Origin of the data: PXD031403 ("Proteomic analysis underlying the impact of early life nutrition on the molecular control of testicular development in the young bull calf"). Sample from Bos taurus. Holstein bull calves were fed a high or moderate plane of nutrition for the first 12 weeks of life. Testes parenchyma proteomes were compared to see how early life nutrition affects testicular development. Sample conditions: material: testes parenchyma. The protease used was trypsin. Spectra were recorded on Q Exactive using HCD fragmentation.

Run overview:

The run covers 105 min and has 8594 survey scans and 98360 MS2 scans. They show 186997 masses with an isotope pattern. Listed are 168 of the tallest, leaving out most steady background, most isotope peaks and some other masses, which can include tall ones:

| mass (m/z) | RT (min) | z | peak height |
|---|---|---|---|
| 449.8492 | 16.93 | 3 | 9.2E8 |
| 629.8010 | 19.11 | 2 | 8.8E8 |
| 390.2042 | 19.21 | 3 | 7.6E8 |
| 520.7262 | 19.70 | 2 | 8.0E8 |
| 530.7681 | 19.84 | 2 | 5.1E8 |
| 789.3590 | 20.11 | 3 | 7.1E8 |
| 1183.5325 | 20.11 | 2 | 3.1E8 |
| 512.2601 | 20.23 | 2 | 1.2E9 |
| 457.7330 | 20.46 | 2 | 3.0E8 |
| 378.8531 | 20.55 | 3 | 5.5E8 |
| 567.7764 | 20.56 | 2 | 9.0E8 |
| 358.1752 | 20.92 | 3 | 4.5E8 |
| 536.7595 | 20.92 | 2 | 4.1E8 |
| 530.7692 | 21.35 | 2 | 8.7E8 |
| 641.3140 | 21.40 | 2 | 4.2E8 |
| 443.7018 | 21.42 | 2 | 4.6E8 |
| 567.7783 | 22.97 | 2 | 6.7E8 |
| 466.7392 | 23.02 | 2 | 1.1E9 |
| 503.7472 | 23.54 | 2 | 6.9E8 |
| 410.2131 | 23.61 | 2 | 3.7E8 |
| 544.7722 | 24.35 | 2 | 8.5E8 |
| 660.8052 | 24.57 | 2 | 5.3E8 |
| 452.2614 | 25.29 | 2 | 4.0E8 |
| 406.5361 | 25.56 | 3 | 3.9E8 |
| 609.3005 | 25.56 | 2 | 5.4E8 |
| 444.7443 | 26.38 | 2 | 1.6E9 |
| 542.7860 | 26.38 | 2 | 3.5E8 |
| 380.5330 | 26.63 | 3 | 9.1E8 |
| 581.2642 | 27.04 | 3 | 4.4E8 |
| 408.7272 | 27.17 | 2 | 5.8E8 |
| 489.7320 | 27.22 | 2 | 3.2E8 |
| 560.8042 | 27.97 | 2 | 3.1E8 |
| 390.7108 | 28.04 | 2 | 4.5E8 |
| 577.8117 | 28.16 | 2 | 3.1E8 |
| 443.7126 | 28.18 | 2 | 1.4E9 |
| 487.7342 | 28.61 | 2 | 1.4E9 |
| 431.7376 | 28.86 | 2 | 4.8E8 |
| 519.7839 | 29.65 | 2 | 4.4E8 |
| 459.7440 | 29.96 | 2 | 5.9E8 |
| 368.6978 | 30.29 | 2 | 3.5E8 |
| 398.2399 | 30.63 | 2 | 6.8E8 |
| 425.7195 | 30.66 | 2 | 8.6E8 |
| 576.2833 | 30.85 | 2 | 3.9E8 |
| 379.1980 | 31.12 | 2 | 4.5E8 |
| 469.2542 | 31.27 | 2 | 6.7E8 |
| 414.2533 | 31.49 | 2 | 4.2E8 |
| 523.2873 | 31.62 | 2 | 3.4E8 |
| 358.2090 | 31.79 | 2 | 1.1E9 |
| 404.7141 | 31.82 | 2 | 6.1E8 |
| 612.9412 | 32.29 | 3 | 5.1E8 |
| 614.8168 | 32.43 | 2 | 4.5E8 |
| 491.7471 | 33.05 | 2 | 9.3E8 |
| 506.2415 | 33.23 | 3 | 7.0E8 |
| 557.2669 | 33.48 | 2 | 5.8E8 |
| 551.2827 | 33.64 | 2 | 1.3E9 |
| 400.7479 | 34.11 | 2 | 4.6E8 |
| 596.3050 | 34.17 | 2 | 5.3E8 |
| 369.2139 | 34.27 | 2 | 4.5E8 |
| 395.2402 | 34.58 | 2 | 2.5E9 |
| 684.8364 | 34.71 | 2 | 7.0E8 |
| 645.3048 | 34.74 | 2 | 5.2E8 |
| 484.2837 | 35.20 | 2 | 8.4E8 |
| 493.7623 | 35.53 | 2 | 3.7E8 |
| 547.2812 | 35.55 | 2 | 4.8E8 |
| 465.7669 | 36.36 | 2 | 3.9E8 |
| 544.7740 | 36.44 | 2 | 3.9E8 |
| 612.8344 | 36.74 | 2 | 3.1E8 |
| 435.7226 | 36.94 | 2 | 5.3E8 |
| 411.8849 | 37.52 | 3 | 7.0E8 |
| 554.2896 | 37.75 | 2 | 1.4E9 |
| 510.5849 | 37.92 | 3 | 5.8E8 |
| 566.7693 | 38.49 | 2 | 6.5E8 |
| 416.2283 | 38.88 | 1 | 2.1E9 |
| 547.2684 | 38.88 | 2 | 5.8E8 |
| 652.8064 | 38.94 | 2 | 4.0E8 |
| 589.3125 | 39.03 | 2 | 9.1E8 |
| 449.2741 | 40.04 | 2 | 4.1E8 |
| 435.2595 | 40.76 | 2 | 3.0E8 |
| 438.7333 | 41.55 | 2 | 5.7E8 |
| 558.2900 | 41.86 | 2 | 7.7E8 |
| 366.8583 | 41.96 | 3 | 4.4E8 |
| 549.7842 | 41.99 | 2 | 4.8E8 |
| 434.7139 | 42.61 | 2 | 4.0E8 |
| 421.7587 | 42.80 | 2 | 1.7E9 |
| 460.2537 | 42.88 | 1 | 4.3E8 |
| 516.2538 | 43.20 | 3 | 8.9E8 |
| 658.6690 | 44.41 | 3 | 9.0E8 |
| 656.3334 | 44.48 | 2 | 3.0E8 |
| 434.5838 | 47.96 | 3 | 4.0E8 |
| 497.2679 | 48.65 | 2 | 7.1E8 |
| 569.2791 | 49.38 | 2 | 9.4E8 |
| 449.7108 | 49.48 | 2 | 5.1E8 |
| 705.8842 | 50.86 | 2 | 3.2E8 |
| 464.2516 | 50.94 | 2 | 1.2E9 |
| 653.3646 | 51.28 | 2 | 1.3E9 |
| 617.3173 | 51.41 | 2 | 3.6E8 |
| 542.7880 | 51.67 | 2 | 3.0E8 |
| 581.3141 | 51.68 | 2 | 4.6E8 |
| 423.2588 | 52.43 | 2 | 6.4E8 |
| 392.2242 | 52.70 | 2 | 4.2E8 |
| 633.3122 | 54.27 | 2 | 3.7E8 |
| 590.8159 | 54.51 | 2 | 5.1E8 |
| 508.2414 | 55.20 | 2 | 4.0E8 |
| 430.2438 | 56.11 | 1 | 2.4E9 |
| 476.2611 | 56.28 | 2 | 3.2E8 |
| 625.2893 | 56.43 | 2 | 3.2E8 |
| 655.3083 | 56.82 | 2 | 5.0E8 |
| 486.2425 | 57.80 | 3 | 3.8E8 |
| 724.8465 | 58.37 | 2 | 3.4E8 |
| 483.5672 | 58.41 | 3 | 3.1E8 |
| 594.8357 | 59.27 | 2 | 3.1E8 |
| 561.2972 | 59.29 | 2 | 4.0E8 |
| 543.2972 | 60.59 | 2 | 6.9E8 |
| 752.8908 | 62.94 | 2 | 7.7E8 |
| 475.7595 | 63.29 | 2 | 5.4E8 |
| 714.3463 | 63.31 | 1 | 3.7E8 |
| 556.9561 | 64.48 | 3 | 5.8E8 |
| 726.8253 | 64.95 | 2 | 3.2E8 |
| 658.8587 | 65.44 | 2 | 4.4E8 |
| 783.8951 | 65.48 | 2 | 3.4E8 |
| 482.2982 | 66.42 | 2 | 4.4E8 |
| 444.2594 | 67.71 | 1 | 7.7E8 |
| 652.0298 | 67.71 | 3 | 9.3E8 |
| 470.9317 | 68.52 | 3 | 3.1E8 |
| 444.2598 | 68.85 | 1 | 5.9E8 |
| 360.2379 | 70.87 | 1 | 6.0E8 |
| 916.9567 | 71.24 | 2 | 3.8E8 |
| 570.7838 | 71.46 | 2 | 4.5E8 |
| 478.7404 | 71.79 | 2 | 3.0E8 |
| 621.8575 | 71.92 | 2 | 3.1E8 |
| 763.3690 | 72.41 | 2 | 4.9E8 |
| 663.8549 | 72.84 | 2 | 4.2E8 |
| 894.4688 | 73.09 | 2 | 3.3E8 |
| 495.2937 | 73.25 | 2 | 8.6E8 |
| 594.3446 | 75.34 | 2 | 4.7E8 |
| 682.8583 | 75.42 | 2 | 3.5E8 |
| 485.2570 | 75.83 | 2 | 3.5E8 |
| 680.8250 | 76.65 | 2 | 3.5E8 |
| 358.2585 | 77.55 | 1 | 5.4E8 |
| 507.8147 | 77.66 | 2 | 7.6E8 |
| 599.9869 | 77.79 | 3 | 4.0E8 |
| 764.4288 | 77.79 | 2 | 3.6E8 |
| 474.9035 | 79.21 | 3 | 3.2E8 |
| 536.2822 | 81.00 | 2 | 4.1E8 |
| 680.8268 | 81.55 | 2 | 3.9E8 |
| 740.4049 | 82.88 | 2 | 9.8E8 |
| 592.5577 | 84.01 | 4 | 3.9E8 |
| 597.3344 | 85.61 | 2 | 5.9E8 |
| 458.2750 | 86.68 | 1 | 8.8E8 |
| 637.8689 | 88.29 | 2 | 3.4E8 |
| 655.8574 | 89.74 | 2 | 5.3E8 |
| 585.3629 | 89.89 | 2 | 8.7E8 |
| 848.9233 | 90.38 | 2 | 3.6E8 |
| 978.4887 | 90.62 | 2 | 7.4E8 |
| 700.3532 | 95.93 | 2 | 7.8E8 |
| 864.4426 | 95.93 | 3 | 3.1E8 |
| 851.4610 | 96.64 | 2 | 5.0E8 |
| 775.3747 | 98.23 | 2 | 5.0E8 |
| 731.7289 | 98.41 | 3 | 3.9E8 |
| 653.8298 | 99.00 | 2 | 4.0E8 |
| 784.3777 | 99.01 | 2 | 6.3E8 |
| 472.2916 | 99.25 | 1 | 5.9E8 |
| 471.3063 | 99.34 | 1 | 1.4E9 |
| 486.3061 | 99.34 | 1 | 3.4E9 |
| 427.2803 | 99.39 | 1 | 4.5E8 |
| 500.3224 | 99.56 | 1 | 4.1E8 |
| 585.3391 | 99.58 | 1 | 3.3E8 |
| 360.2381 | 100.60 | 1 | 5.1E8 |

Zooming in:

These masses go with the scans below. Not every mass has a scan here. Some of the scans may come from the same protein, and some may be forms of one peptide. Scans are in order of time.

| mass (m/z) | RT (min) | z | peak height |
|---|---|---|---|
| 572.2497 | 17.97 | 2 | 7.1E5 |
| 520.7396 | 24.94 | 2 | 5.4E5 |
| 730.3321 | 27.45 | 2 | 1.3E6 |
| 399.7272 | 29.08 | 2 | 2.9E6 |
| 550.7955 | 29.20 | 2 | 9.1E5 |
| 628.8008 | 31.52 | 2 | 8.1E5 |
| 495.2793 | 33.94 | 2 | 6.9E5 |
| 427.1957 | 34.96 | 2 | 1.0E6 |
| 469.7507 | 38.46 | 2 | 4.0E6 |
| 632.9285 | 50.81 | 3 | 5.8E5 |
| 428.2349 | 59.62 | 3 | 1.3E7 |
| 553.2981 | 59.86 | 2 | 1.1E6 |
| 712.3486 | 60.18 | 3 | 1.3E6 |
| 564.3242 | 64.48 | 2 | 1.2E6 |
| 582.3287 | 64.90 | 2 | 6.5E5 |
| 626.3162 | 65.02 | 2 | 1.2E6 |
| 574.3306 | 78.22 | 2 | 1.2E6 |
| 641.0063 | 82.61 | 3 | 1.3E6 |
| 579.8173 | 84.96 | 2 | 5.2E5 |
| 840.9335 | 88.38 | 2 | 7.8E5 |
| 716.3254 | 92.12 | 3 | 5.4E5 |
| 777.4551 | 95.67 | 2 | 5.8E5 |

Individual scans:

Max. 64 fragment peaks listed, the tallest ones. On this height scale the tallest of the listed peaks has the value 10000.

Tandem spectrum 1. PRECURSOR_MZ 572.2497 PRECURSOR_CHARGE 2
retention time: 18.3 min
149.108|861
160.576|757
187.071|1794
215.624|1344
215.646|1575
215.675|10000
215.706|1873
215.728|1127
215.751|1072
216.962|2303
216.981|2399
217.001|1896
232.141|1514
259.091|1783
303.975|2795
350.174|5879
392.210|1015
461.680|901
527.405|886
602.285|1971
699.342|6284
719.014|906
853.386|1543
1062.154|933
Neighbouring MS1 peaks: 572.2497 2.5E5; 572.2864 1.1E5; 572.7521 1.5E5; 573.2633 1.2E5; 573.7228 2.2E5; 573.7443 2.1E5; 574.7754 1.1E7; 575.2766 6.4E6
Interpreted peaks: 232.141 y2, 602.285 y6, 699.342 y7, 350.174 y7++, 187.071 b2
Top candidate: ADEEPPSADGR (90%)

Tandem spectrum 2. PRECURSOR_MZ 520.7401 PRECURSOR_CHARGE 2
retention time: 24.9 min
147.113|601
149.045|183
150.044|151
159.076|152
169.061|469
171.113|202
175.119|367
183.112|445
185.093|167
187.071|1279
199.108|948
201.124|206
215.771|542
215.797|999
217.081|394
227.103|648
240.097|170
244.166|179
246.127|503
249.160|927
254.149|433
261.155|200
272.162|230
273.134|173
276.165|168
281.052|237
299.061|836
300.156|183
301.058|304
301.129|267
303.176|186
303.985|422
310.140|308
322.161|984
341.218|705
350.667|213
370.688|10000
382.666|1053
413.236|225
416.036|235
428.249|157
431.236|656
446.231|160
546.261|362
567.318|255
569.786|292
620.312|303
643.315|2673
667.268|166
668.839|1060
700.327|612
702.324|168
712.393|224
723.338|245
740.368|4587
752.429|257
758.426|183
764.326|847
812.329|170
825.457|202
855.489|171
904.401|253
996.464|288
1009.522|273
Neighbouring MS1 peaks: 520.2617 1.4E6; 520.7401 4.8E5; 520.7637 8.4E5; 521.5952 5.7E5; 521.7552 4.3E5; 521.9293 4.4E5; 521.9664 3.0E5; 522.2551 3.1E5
Interpreted peaks: 175.119 y1, 276.165 y2, 667.268 y5, 764.326 y6, 382.666 y6++, 700.327 y6-CH4SO, 350.667 y6-CH4SO++, 249.160 a2
Top candidate: YIPDM(ox)ETR (90%)
Looks chimeric with: EGIPPDQQR/2 at m/z 520.26, with 187.071 b2, 300.156 b3, 303.176 y2, 431.236 y3, 546.261 y4, 643.315 y5, 740.368 y6

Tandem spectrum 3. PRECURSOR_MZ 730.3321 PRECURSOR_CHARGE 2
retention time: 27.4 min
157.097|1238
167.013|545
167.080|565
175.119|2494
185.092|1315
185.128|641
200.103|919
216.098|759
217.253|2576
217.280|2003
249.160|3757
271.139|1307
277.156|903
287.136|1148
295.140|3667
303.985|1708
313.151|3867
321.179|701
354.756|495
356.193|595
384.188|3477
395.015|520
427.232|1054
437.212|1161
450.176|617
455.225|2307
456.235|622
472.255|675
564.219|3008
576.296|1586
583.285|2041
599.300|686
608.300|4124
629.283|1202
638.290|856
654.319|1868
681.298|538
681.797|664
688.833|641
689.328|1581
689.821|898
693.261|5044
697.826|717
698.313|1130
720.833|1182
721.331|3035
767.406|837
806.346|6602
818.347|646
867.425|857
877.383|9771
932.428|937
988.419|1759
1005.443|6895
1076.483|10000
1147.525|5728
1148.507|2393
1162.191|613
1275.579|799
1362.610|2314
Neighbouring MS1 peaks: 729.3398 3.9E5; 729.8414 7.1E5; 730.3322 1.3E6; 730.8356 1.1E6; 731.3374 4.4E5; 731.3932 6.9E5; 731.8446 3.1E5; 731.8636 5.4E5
Interpreted peaks: 175.119 y1, 450.176 y3, 564.219 y4, 693.261 y5, 806.346 y6, 877.383 y7, 1005.443 y8, 1076.483 y9, 1147.525 y10, 1275.579 y11, 638.290 y11++, 1362.610 y12, 185.092 b2, 313.151 b3, 384.188 b4, 455.225 b5, 583.285 b6, 654.319 b7, 767.406 b8, 988.419 y8-NH3, 629.283 y11-H2O++, 167.080 b2-H2O, 295.140 b3-H2O, 437.212 b5-H2O, 157.097 a2, 356.193 a4, 427.232 a5, 721.331 precursor-H2O++, 185.128 internal-AI, 200.103 internal-QA, 216.098 internal-SQ, 271.139 internal-QAA, 287.136 internal-SQA
Top candidate: PSQAAQAIENC(cam)DR (99%)

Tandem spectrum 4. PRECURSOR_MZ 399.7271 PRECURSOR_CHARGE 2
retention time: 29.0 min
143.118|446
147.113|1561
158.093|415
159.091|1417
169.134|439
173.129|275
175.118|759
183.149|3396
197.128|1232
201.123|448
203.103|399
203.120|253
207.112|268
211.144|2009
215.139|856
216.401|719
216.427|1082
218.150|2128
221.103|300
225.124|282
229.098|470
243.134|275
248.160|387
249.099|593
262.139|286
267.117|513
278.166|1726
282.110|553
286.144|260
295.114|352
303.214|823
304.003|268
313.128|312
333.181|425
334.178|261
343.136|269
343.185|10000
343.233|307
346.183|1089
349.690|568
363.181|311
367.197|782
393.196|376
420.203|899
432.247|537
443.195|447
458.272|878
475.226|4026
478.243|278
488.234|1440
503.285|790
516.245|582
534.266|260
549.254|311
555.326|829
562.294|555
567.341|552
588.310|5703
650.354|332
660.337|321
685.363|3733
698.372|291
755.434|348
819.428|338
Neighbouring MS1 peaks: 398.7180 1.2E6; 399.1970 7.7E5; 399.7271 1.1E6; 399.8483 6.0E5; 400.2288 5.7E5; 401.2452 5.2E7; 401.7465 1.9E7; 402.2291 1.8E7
Interpreted peaks: 175.118 y1, 346.183 y3, 475.226 y4, 588.310 y5, 685.363 y6, 343.185 y6++, 211.144 b2, 158.093 y1-NH3, 286.144 y5-NH3++, 334.178 y6-H2O++, 183.149 a2, 215.139 internal-LE-CO, 225.124 internal-LE-H2O, 243.134 internal-LE
Top candidate: LPLENGR (99%)

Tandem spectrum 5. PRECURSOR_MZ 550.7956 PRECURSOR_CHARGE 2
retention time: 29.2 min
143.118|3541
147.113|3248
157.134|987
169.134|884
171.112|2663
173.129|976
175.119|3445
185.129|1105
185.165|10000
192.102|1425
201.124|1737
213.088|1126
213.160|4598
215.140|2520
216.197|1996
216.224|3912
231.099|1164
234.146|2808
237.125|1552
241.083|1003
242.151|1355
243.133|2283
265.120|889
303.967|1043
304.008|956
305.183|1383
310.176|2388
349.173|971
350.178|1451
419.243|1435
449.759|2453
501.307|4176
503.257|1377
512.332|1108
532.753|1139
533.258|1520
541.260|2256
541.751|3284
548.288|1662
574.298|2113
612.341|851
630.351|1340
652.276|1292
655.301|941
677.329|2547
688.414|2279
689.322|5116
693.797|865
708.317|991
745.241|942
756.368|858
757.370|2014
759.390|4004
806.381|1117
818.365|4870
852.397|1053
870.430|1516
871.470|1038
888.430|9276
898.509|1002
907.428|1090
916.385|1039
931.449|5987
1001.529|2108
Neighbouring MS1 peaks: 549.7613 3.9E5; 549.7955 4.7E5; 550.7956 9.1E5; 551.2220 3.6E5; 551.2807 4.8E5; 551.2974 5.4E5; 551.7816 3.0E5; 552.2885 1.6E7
Interpreted peaks: 147.113 y1, 234.146 y2, 305.183 y3, 501.307 y5, 630.351 y6, 759.390 y7, 888.430 y8, 1001.529 y9, 213.160 b2, 242.151 y5-H2O++, 612.341 y6-H2O, 870.430 y8-H2O, 185.165 a2
Top candidate: VLEEEPVASK (99%)
Looks chimeric with: AVLEDAEAQR/2 at m/z 551.28, with 171.112 b2, 175.119 y1, 503.257 y4, 574.298 y5, 689.322 y6, 818.365 y7, 931.449 y8

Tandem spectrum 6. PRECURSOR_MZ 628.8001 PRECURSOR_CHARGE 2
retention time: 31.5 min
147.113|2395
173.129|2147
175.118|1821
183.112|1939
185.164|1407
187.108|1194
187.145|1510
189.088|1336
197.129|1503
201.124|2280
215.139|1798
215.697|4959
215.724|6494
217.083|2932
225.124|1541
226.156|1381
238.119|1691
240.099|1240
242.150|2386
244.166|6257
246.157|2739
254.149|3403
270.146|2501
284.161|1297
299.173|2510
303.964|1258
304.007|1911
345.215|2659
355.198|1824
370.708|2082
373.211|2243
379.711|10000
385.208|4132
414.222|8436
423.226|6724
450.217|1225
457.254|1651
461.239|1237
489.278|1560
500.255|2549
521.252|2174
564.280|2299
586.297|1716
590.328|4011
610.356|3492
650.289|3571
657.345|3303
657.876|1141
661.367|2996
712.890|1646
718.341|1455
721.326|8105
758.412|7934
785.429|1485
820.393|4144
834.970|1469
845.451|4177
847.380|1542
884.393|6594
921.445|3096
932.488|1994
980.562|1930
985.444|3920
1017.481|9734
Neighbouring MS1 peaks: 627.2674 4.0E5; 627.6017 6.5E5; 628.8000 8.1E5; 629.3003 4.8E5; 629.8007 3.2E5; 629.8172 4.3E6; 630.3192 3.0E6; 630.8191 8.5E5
Interpreted peaks: 175.118 y1, 450.217 y3, 521.252 y4, 650.289 y5, 721.326 y6, 884.393 y7, 985.444 y8, 373.211 b4, 457.254 y4-CH4SO, 586.297 y5-CH4SO, 820.393 y7-CH4SO, 921.445 y8-CH4SO, 254.149 b3-H2O, 355.198 b4-H2O, 718.341 b7-H2O, 244.166 a3, 345.215 a4
Top candidate: ASLTYAEAQM(ox)R (99%)

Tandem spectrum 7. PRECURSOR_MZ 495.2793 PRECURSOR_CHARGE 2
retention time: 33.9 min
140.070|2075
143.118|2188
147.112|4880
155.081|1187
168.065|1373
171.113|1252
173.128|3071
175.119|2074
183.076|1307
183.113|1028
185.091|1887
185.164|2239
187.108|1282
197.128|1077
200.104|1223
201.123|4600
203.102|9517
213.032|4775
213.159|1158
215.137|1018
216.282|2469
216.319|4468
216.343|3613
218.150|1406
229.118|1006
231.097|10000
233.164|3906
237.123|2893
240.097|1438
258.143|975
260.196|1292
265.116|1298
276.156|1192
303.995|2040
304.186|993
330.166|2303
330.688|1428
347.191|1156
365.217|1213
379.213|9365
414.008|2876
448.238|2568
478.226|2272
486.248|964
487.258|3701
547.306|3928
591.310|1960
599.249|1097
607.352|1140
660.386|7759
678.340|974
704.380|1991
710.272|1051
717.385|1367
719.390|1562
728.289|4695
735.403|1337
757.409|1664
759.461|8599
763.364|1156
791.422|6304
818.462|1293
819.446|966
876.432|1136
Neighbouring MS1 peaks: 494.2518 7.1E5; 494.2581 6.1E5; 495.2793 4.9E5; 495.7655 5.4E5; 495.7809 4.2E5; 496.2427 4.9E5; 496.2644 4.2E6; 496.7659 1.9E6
Interpreted peaks: 147.112 y1, 276.156 y2, 347.191 y3, 448.238 y4, 547.306 y5, 660.386 y6, 759.461 y7, 231.097 b2, 330.166 b3, 258.143 y2-H2O, 203.102 a2
Top candidate: TEVLVTAEK (99%)

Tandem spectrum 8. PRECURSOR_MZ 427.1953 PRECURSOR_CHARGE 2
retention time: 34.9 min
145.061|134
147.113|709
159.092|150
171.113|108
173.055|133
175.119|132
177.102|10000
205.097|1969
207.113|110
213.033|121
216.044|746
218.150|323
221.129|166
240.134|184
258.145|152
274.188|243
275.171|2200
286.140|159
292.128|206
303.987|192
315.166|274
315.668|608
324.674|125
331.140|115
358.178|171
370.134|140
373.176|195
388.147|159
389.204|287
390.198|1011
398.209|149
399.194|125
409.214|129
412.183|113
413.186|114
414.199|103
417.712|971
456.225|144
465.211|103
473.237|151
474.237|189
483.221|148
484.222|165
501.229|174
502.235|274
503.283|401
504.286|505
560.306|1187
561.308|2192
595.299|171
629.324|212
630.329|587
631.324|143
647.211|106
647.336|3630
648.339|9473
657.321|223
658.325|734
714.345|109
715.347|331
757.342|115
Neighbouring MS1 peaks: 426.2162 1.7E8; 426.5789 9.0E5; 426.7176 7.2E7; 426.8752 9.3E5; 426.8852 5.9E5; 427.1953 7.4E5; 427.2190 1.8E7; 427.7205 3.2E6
Interpreted peaks: -
Top candidate: no confident match
A peptide near this m/z would explain some peaks: GFSGLDGAK/2 at m/z 426.22, with 147.113 y1, 205.097 b2, 218.150 y2, 275.171 y3, 292.128 b3, 390.198 y4, 503.283 y5, 560.306 y6, 647.336 y7

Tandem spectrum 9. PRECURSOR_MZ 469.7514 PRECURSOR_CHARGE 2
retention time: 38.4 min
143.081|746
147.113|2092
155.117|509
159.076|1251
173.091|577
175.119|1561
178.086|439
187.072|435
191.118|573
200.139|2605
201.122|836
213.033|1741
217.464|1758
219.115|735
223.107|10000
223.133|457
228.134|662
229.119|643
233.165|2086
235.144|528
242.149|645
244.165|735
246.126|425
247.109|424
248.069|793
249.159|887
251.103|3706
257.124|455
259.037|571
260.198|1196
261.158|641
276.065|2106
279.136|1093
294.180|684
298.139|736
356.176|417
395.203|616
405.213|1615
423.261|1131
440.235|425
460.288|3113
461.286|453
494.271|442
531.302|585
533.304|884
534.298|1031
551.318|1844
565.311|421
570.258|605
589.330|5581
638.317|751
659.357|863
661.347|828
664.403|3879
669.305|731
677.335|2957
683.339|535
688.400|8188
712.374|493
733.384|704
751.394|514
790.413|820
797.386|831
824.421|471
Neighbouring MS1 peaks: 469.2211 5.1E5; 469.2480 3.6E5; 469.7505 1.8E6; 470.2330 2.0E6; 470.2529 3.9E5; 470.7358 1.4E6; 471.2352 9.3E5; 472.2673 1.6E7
Interpreted peaks: 175.119 y1, 460.288 y4, 589.330 y5, 688.400 y6, 251.103 b2, 223.107 a2
Top candidate: SYVESVVR (99%)
Looks chimeric with: NNFAVGYR/2 at m/z 470.73, with 395.203 y3, 494.271 y4, 565.311 y5, 712.374 y6

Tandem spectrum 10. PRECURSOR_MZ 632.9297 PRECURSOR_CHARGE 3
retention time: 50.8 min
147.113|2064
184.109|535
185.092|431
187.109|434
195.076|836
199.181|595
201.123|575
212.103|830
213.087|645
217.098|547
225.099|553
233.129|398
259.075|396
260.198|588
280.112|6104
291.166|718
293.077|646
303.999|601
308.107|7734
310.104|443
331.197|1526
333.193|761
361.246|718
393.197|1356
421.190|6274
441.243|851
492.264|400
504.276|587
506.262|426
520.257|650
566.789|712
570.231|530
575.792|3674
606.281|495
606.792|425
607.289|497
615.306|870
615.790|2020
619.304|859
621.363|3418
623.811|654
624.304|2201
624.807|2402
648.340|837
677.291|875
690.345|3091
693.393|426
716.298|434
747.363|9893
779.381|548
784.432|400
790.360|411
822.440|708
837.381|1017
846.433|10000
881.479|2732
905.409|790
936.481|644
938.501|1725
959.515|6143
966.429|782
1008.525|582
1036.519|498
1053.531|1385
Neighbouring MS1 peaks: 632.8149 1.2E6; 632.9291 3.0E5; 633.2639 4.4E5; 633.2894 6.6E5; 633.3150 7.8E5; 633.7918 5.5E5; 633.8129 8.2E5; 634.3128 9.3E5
Interpreted peaks: 147.113 y1, 333.193 y2, 677.291 y5, 905.409 y7, 225.099 b2, 716.298 b6, 570.231 b5-H2O
Top candidate: SHESFQEM(ox)DLNDDWK (90%)
Looks chimeric with: C(cam)FIVGADNVGSK/2 at m/z 633.81, with 291.166 y3, 308.107 b2, 421.190 b3, 504.276 y5, 520.257 b4, 619.304 y6, 690.345 y7, 747.363 y8, 846.433 y9, 959.515 y10

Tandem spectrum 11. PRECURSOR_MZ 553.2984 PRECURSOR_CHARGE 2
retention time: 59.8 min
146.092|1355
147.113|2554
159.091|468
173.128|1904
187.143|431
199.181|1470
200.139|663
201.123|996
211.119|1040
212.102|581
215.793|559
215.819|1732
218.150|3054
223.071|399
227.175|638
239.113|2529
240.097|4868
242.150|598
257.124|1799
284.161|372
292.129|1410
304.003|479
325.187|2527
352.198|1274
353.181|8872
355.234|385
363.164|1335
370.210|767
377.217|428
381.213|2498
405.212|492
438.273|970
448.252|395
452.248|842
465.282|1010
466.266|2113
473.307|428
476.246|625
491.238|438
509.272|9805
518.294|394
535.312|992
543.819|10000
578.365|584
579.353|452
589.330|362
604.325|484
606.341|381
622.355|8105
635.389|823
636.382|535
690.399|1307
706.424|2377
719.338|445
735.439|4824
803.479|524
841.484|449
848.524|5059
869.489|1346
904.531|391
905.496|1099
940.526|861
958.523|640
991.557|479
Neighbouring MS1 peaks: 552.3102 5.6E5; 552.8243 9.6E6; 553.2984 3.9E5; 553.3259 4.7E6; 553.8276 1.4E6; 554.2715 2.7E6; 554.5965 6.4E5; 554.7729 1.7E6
Interpreted peaks: 147.113 y1, 473.307 y5, 958.523 y10, 940.526 y10-H2O, 292.129 a3
Top candidate: FGDDVVLVGGK (65%)

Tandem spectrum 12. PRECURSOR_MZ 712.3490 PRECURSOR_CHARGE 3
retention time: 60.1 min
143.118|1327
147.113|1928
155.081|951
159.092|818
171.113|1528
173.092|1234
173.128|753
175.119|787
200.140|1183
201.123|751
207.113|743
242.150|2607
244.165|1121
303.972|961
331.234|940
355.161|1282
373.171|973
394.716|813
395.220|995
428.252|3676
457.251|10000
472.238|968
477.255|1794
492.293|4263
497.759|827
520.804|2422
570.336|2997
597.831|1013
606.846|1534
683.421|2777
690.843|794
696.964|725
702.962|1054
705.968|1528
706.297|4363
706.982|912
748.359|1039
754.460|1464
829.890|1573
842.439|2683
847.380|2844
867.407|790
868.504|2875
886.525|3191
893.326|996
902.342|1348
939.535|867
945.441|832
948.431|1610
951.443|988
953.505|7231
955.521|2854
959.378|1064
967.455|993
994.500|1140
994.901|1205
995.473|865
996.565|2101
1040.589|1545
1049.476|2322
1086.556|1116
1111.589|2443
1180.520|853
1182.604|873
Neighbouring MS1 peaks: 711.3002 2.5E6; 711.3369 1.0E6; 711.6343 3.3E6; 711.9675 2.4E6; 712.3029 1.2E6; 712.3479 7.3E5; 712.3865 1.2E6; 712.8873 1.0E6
Interpreted peaks: 147.113 y1, 847.380 y8, 948.431 y9, 1049.476 y10, 1180.520 y11, 842.439 b7, 955.521 b8, 1086.556 b9, 867.407 y16-NH3++
Top candidate: VREITENLMTTGDLDQDGK (90%)
Looks chimeric with: GIAADGANALLPANR/2 at m/z 712.39, with 171.113 b2, 175.119 y1, 242.150 b3, 457.251 y4, 570.336 y5, 683.421 y6, 754.460 y7, 868.504 y8, 939.535 y9, 996.565 y10, 1111.589 y11

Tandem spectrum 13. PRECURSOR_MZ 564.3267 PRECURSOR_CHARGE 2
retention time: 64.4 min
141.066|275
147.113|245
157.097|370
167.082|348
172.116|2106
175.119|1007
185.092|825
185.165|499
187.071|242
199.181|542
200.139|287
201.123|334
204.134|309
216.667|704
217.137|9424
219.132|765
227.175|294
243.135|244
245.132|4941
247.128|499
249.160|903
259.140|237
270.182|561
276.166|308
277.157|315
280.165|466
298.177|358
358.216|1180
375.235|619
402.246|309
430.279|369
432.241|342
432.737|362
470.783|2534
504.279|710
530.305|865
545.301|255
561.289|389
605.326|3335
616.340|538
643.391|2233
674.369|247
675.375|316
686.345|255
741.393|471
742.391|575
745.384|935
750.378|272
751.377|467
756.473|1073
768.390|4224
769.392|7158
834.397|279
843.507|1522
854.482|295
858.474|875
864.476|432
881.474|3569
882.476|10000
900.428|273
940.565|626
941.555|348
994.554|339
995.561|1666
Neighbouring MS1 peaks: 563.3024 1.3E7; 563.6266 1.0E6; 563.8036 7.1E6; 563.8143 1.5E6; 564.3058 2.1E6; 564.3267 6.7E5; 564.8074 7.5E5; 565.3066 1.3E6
Interpreted peaks: 175.119 y1, 430.279 y4, 545.301 y5, 616.340 y6, 745.384 y7, 858.474 y8, 270.182 b3
Top candidate: LGVLEADAAIR (90%)
Looks chimeric with: MLLYTEVTR/2 at m/z 563.30, with 245.132 b2, 276.166 y2, 358.216 b3, 375.235 y3, 504.279 y4, 605.326 y5, 768.390 y6, 881.474 y7, 994.554 y8

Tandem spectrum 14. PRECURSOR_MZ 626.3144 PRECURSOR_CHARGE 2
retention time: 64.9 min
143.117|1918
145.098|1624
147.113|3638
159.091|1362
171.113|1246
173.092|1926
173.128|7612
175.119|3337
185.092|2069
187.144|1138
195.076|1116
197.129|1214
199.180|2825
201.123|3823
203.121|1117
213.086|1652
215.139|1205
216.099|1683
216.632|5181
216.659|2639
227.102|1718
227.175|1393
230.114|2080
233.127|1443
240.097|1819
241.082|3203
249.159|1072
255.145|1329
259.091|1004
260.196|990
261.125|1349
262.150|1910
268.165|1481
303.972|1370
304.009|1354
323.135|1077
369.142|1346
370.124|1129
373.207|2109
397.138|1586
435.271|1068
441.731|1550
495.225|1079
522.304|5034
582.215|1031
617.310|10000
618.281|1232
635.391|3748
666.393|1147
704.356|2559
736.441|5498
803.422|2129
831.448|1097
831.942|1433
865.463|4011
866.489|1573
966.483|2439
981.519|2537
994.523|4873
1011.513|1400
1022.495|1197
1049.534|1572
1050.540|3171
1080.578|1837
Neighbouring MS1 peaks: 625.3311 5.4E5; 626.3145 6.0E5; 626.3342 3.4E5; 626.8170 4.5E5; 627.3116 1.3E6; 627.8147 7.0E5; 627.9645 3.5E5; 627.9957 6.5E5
Interpreted peaks: 175.119 y1, 435.271 y3, 522.304 y4, 635.391 y5, 736.441 y6, 994.523 y8, 240.097 b2-H2O, 241.082 b2-NH3, 369.142 b3-H2O, 370.124 b3-NH3, 230.114 a2, 617.310 precursor-H2O++
Top candidate: QEEETLSFIR (99%)

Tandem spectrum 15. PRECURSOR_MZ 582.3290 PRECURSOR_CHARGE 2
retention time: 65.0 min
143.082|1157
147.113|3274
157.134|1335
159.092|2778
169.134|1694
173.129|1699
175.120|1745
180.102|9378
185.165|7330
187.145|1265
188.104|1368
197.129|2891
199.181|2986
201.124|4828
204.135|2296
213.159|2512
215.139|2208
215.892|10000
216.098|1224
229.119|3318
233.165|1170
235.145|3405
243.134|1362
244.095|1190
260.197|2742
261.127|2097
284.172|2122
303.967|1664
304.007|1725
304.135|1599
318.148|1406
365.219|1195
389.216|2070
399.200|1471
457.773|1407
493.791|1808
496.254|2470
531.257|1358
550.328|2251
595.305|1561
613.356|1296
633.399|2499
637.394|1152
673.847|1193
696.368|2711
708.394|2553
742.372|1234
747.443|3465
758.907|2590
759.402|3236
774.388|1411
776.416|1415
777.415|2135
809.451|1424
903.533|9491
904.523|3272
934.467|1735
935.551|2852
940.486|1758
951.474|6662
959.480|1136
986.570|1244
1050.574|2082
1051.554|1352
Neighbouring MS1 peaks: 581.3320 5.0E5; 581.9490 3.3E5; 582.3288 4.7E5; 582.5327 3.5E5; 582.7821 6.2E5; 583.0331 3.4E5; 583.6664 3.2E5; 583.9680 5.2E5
Interpreted peaks: 147.113 y1, 260.197 y2, 633.399 y5, 747.443 y6, 903.533 y8, 1050.574 y9, 261.127 b2, 318.148 b3, 531.257 b5, 986.570 y9-CH4SO, 197.129 b2-CH4SO, 550.328 precursor-CH4SO++
Top candidate: IM(ox)GVNPYILK (99%)

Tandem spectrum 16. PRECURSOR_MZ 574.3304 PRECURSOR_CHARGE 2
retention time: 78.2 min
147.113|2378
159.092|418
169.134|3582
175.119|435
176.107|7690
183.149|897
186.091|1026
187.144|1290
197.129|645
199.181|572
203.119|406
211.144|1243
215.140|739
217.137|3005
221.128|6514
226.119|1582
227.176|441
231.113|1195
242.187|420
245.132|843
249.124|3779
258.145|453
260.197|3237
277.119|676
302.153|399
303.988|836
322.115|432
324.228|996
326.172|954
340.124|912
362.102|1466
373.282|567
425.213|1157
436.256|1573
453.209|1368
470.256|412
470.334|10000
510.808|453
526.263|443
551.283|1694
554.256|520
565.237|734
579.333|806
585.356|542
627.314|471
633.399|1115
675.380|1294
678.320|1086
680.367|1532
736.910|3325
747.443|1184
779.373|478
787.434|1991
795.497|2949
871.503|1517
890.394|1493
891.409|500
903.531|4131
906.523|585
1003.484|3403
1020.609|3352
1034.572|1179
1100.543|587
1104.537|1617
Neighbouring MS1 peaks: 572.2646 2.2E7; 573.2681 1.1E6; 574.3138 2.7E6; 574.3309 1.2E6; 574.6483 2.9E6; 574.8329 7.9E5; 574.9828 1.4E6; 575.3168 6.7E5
Compared with scan 15, this peptide measures about 16.00 Da lighter. Shared peaks include that scan's y1, y2, y5, y6 and y8. Moved by the same mass: scan 15's b2 to 245.132, b3 to 302.153, y9 to 1034.572.
Interpreted peaks: 147.113 y1, 260.197 y2, 373.282 y3, 633.399 y5, 747.443 y6, 903.531 y8, 1034.572 y9, 245.132 b2, 302.153 b3, 242.187 y2-H2O, 217.137 a2
Top candidate: IMGVNPYILK (95%)

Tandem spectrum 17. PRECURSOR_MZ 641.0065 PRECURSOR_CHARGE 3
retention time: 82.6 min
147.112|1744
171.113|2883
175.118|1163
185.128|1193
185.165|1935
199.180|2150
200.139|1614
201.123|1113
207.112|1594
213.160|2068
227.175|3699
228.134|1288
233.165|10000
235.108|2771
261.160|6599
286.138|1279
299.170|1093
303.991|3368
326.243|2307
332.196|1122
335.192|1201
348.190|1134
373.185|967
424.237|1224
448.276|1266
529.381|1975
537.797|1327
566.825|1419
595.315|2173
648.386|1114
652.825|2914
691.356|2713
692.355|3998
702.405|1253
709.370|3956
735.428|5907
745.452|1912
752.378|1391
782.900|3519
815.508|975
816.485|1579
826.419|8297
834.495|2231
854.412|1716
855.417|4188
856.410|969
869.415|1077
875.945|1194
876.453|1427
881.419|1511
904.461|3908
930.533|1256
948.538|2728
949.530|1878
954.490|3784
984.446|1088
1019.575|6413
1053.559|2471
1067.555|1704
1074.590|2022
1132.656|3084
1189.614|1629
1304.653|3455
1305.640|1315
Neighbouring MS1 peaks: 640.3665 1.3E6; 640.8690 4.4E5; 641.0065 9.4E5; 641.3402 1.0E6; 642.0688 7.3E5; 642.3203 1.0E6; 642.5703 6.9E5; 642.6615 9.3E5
Interpreted peaks: 147.112 y1, 529.381 y4, 745.452 y6, 816.485 y7, 930.533 y8, 1074.590 y10, 537.797 y10++, 1189.614 y11, 595.315 y11++, 1304.653 y12, 652.825 y12++, 709.370 y13++, 782.900 y14++, 826.419 y15++, 875.945 y16++, 904.461 y17++, 171.113 b2, 200.139 y3-NH3++, 348.190 internal-SFI, 876.453 y16++ M+1
Top candidate: IGVSFIDDGSNATDLLRK (99%)
Looks chimeric with: FLANVSTVLTSK/2 at m/z 640.37, with 261.160 b2, 332.196 b3, 335.192 y3, 448.276 y4, 735.428 y7, 834.495 y8, 948.538 y9, 1019.575 y10, 1132.656 y11

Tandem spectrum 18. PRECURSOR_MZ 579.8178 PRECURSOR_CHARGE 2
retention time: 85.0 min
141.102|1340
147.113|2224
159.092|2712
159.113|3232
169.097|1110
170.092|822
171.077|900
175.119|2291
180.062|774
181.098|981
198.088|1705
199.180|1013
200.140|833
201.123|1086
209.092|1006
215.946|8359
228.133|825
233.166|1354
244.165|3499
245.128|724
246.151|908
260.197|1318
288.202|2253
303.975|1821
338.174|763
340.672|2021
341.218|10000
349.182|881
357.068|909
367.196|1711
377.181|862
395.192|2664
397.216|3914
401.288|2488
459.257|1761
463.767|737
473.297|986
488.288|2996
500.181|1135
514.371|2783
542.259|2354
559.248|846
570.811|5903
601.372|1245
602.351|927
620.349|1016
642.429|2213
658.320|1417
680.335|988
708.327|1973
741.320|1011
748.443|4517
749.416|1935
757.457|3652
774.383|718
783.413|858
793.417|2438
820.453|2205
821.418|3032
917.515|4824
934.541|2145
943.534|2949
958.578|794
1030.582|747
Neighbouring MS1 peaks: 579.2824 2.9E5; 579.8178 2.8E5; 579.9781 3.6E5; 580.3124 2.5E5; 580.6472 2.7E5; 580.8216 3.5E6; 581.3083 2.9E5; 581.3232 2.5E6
Interpreted peaks: 175.119 y1, 288.202 y2, 401.288 y3, 514.371 y4, 642.429 y5, 757.457 y6, 943.534 y7, 198.088 b2-H2O, 500.181 b4-NH3, 741.320 b6-NH3, 570.811 precursor-H2O++, 159.092 imm(W)
Top candidate: QSWDQLLLR (99%)

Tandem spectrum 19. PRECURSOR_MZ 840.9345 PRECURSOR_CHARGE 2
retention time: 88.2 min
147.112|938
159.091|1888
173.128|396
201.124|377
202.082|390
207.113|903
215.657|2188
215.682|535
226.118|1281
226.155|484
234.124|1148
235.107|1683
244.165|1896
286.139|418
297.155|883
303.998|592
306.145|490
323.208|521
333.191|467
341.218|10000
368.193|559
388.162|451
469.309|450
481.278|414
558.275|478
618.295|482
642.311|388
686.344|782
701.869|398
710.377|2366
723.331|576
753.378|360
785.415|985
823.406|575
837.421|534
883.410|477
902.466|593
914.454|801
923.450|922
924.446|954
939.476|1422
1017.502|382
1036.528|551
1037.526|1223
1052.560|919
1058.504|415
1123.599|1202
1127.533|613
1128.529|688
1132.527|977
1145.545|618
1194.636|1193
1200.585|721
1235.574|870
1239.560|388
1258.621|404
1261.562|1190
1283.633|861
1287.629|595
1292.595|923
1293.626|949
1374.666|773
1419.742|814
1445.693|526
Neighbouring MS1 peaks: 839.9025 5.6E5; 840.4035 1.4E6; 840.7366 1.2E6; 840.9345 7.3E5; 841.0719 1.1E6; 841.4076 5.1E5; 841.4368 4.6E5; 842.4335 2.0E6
Interpreted peaks: 147.112 y1, 753.378 y7, 939.476 y9, 1052.560 y10, 1123.599 y11, 1194.636 y12, 1419.742 y14, 710.377 y14++, 701.869 y14-NH3++, 234.124 a2
Top candidate: NFPQAALVSFATTGEK (90%)
Looks chimeric with: YAASSYLSLTSSDWK/2 at m/z 839.90, with 235.107 b2, 306.145 b3, 333.191 y2, 723.331 y6, 923.450 y8, 1036.528 y9

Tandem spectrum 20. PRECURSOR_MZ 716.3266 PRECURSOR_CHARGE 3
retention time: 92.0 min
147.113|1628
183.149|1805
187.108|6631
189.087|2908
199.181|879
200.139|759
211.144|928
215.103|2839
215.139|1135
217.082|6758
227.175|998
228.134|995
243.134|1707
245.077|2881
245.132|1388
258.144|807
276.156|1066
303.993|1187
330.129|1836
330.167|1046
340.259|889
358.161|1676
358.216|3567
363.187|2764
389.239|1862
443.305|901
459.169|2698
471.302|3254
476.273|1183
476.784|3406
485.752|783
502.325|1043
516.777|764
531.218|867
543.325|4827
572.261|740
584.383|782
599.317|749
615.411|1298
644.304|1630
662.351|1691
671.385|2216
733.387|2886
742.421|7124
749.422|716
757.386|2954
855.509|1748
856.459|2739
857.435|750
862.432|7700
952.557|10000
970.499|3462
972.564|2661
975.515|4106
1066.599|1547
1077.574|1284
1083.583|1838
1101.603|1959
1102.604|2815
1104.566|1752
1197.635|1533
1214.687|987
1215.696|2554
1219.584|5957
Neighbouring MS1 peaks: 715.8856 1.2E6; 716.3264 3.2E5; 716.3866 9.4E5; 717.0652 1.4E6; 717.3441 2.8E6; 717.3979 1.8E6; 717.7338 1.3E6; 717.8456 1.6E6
Interpreted peaks: 147.113 y1, 749.422 y6, 215.103 b2, 187.108 a2
Top candidate: VDTDGNGYISC(cam)SELNDLFK (60%)
Looks chimeric with: SELEDEILILEK/2 at m/z 715.88, with 217.082 b2, 276.156 y2, 330.167 b3, 389.239 y3, 502.325 y4, 615.411 y5, 972.564 y8, 1101.603 y9, 1214.687 y10

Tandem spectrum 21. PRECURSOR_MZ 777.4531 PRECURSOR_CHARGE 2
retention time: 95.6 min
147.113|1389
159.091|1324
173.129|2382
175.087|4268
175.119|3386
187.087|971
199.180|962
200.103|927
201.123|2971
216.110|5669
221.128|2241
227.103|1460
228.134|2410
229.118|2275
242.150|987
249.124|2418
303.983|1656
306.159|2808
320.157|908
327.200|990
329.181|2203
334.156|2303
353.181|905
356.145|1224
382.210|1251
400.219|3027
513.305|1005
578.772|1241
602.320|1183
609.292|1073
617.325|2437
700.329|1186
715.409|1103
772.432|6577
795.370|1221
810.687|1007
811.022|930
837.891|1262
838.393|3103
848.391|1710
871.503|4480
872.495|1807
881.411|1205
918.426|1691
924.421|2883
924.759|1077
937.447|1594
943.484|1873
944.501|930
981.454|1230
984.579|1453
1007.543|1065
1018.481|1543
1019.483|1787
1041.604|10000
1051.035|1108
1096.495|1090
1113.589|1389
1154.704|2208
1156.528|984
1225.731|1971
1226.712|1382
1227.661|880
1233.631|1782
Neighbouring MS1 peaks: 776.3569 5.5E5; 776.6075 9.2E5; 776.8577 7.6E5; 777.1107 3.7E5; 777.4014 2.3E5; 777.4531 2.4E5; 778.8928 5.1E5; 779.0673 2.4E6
Interpreted peaks: 175.119 y1, 602.320 y5, 715.409 y6, 772.432 y7, 871.503 y8, 984.579 y9, 1041.604 y10, 1154.704 y11, 1225.731 y12, 201.123 b2, 329.181 b3, 400.219 b4, 513.305 b5, 382.210 b4-H2O, 173.129 a2, 242.150 internal-ALG
Top candidate: SLQALGLVGLQEAVR (99%)

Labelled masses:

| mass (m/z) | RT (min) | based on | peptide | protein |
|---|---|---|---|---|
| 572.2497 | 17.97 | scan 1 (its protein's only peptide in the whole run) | ADEEPPSADGR | Uncharacterized protein KIAA1143 homolog (Q3MHJ0) (rests on one peptide) |
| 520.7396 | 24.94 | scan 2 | YIPDM(ox)ETR | EIF2AK3 |
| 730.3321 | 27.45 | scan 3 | PSQAAQAIENC(cam)DR | RBM45 |
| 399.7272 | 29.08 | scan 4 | LPLENGR | PGP |
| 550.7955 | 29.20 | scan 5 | VLEEEPVASK | DSN1 |
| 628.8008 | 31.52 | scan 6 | ASLTYAEAQM(ox)R | DIS3 |
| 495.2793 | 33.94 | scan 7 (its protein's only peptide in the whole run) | TEVLVTAEK | ANGEL2 (rests on one peptide) |
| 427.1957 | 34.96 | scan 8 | unlabelled | - |
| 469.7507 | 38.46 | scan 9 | SYVESVVR | TNS1 |
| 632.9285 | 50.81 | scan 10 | SHESFQEM(ox)DLNDDWK | FKBP14 |
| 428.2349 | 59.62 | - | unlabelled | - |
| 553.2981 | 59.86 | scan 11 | FGDDVVLVGGK (uncertain) | EIF2AK3, if the peptide is right |
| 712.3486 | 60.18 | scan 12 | VREITENLMTTGDLDQDGK | LCP1 |
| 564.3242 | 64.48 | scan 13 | LGVLEADAAIR | UPF0696 protein C11orf68 homolog (A4IFA8) |
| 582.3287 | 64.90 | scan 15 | IM(ox)GVNPYILK | UQCC1 |
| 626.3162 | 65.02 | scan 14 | QEEETLSFIR | EXOC7 |
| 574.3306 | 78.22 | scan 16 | IMGVNPYILK | UQCC1 |
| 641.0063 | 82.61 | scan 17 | IGVSFIDDGSNATDLLRK | RBM45 |
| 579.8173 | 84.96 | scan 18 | QSWDQLLLR | DSN1 |
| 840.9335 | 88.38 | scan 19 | NFPQAALVSFATTGEK | EMC1 |
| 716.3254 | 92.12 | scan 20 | VDTDGNGYISC(cam)SELNDLFK (uncertain) | LCP1, if the peptide is right |
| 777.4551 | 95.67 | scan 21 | SLQALGLVGLQEAVR | EMC1 |

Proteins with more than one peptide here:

- Scans 3 and 17: 2 peptides of RNA-binding protein 45 (RBM45, A0AAF6DMI1). These scans cover residues 270-282 and 414-431 of its 573 residues.
- Scans 5 and 18: 2 peptides of DSN1 component of MIS12 kinetochore complex (DSN1, A6QQ81). These scans cover residues 10-19 and 222-230 of its 353 residues.
- Scans 19 and 21: 2 peptides of ER membrane protein complex subunit 1 (EMC1, A0A3Q1LW48). These scans cover residues 168-182 and 356-371 of its 1034 residues.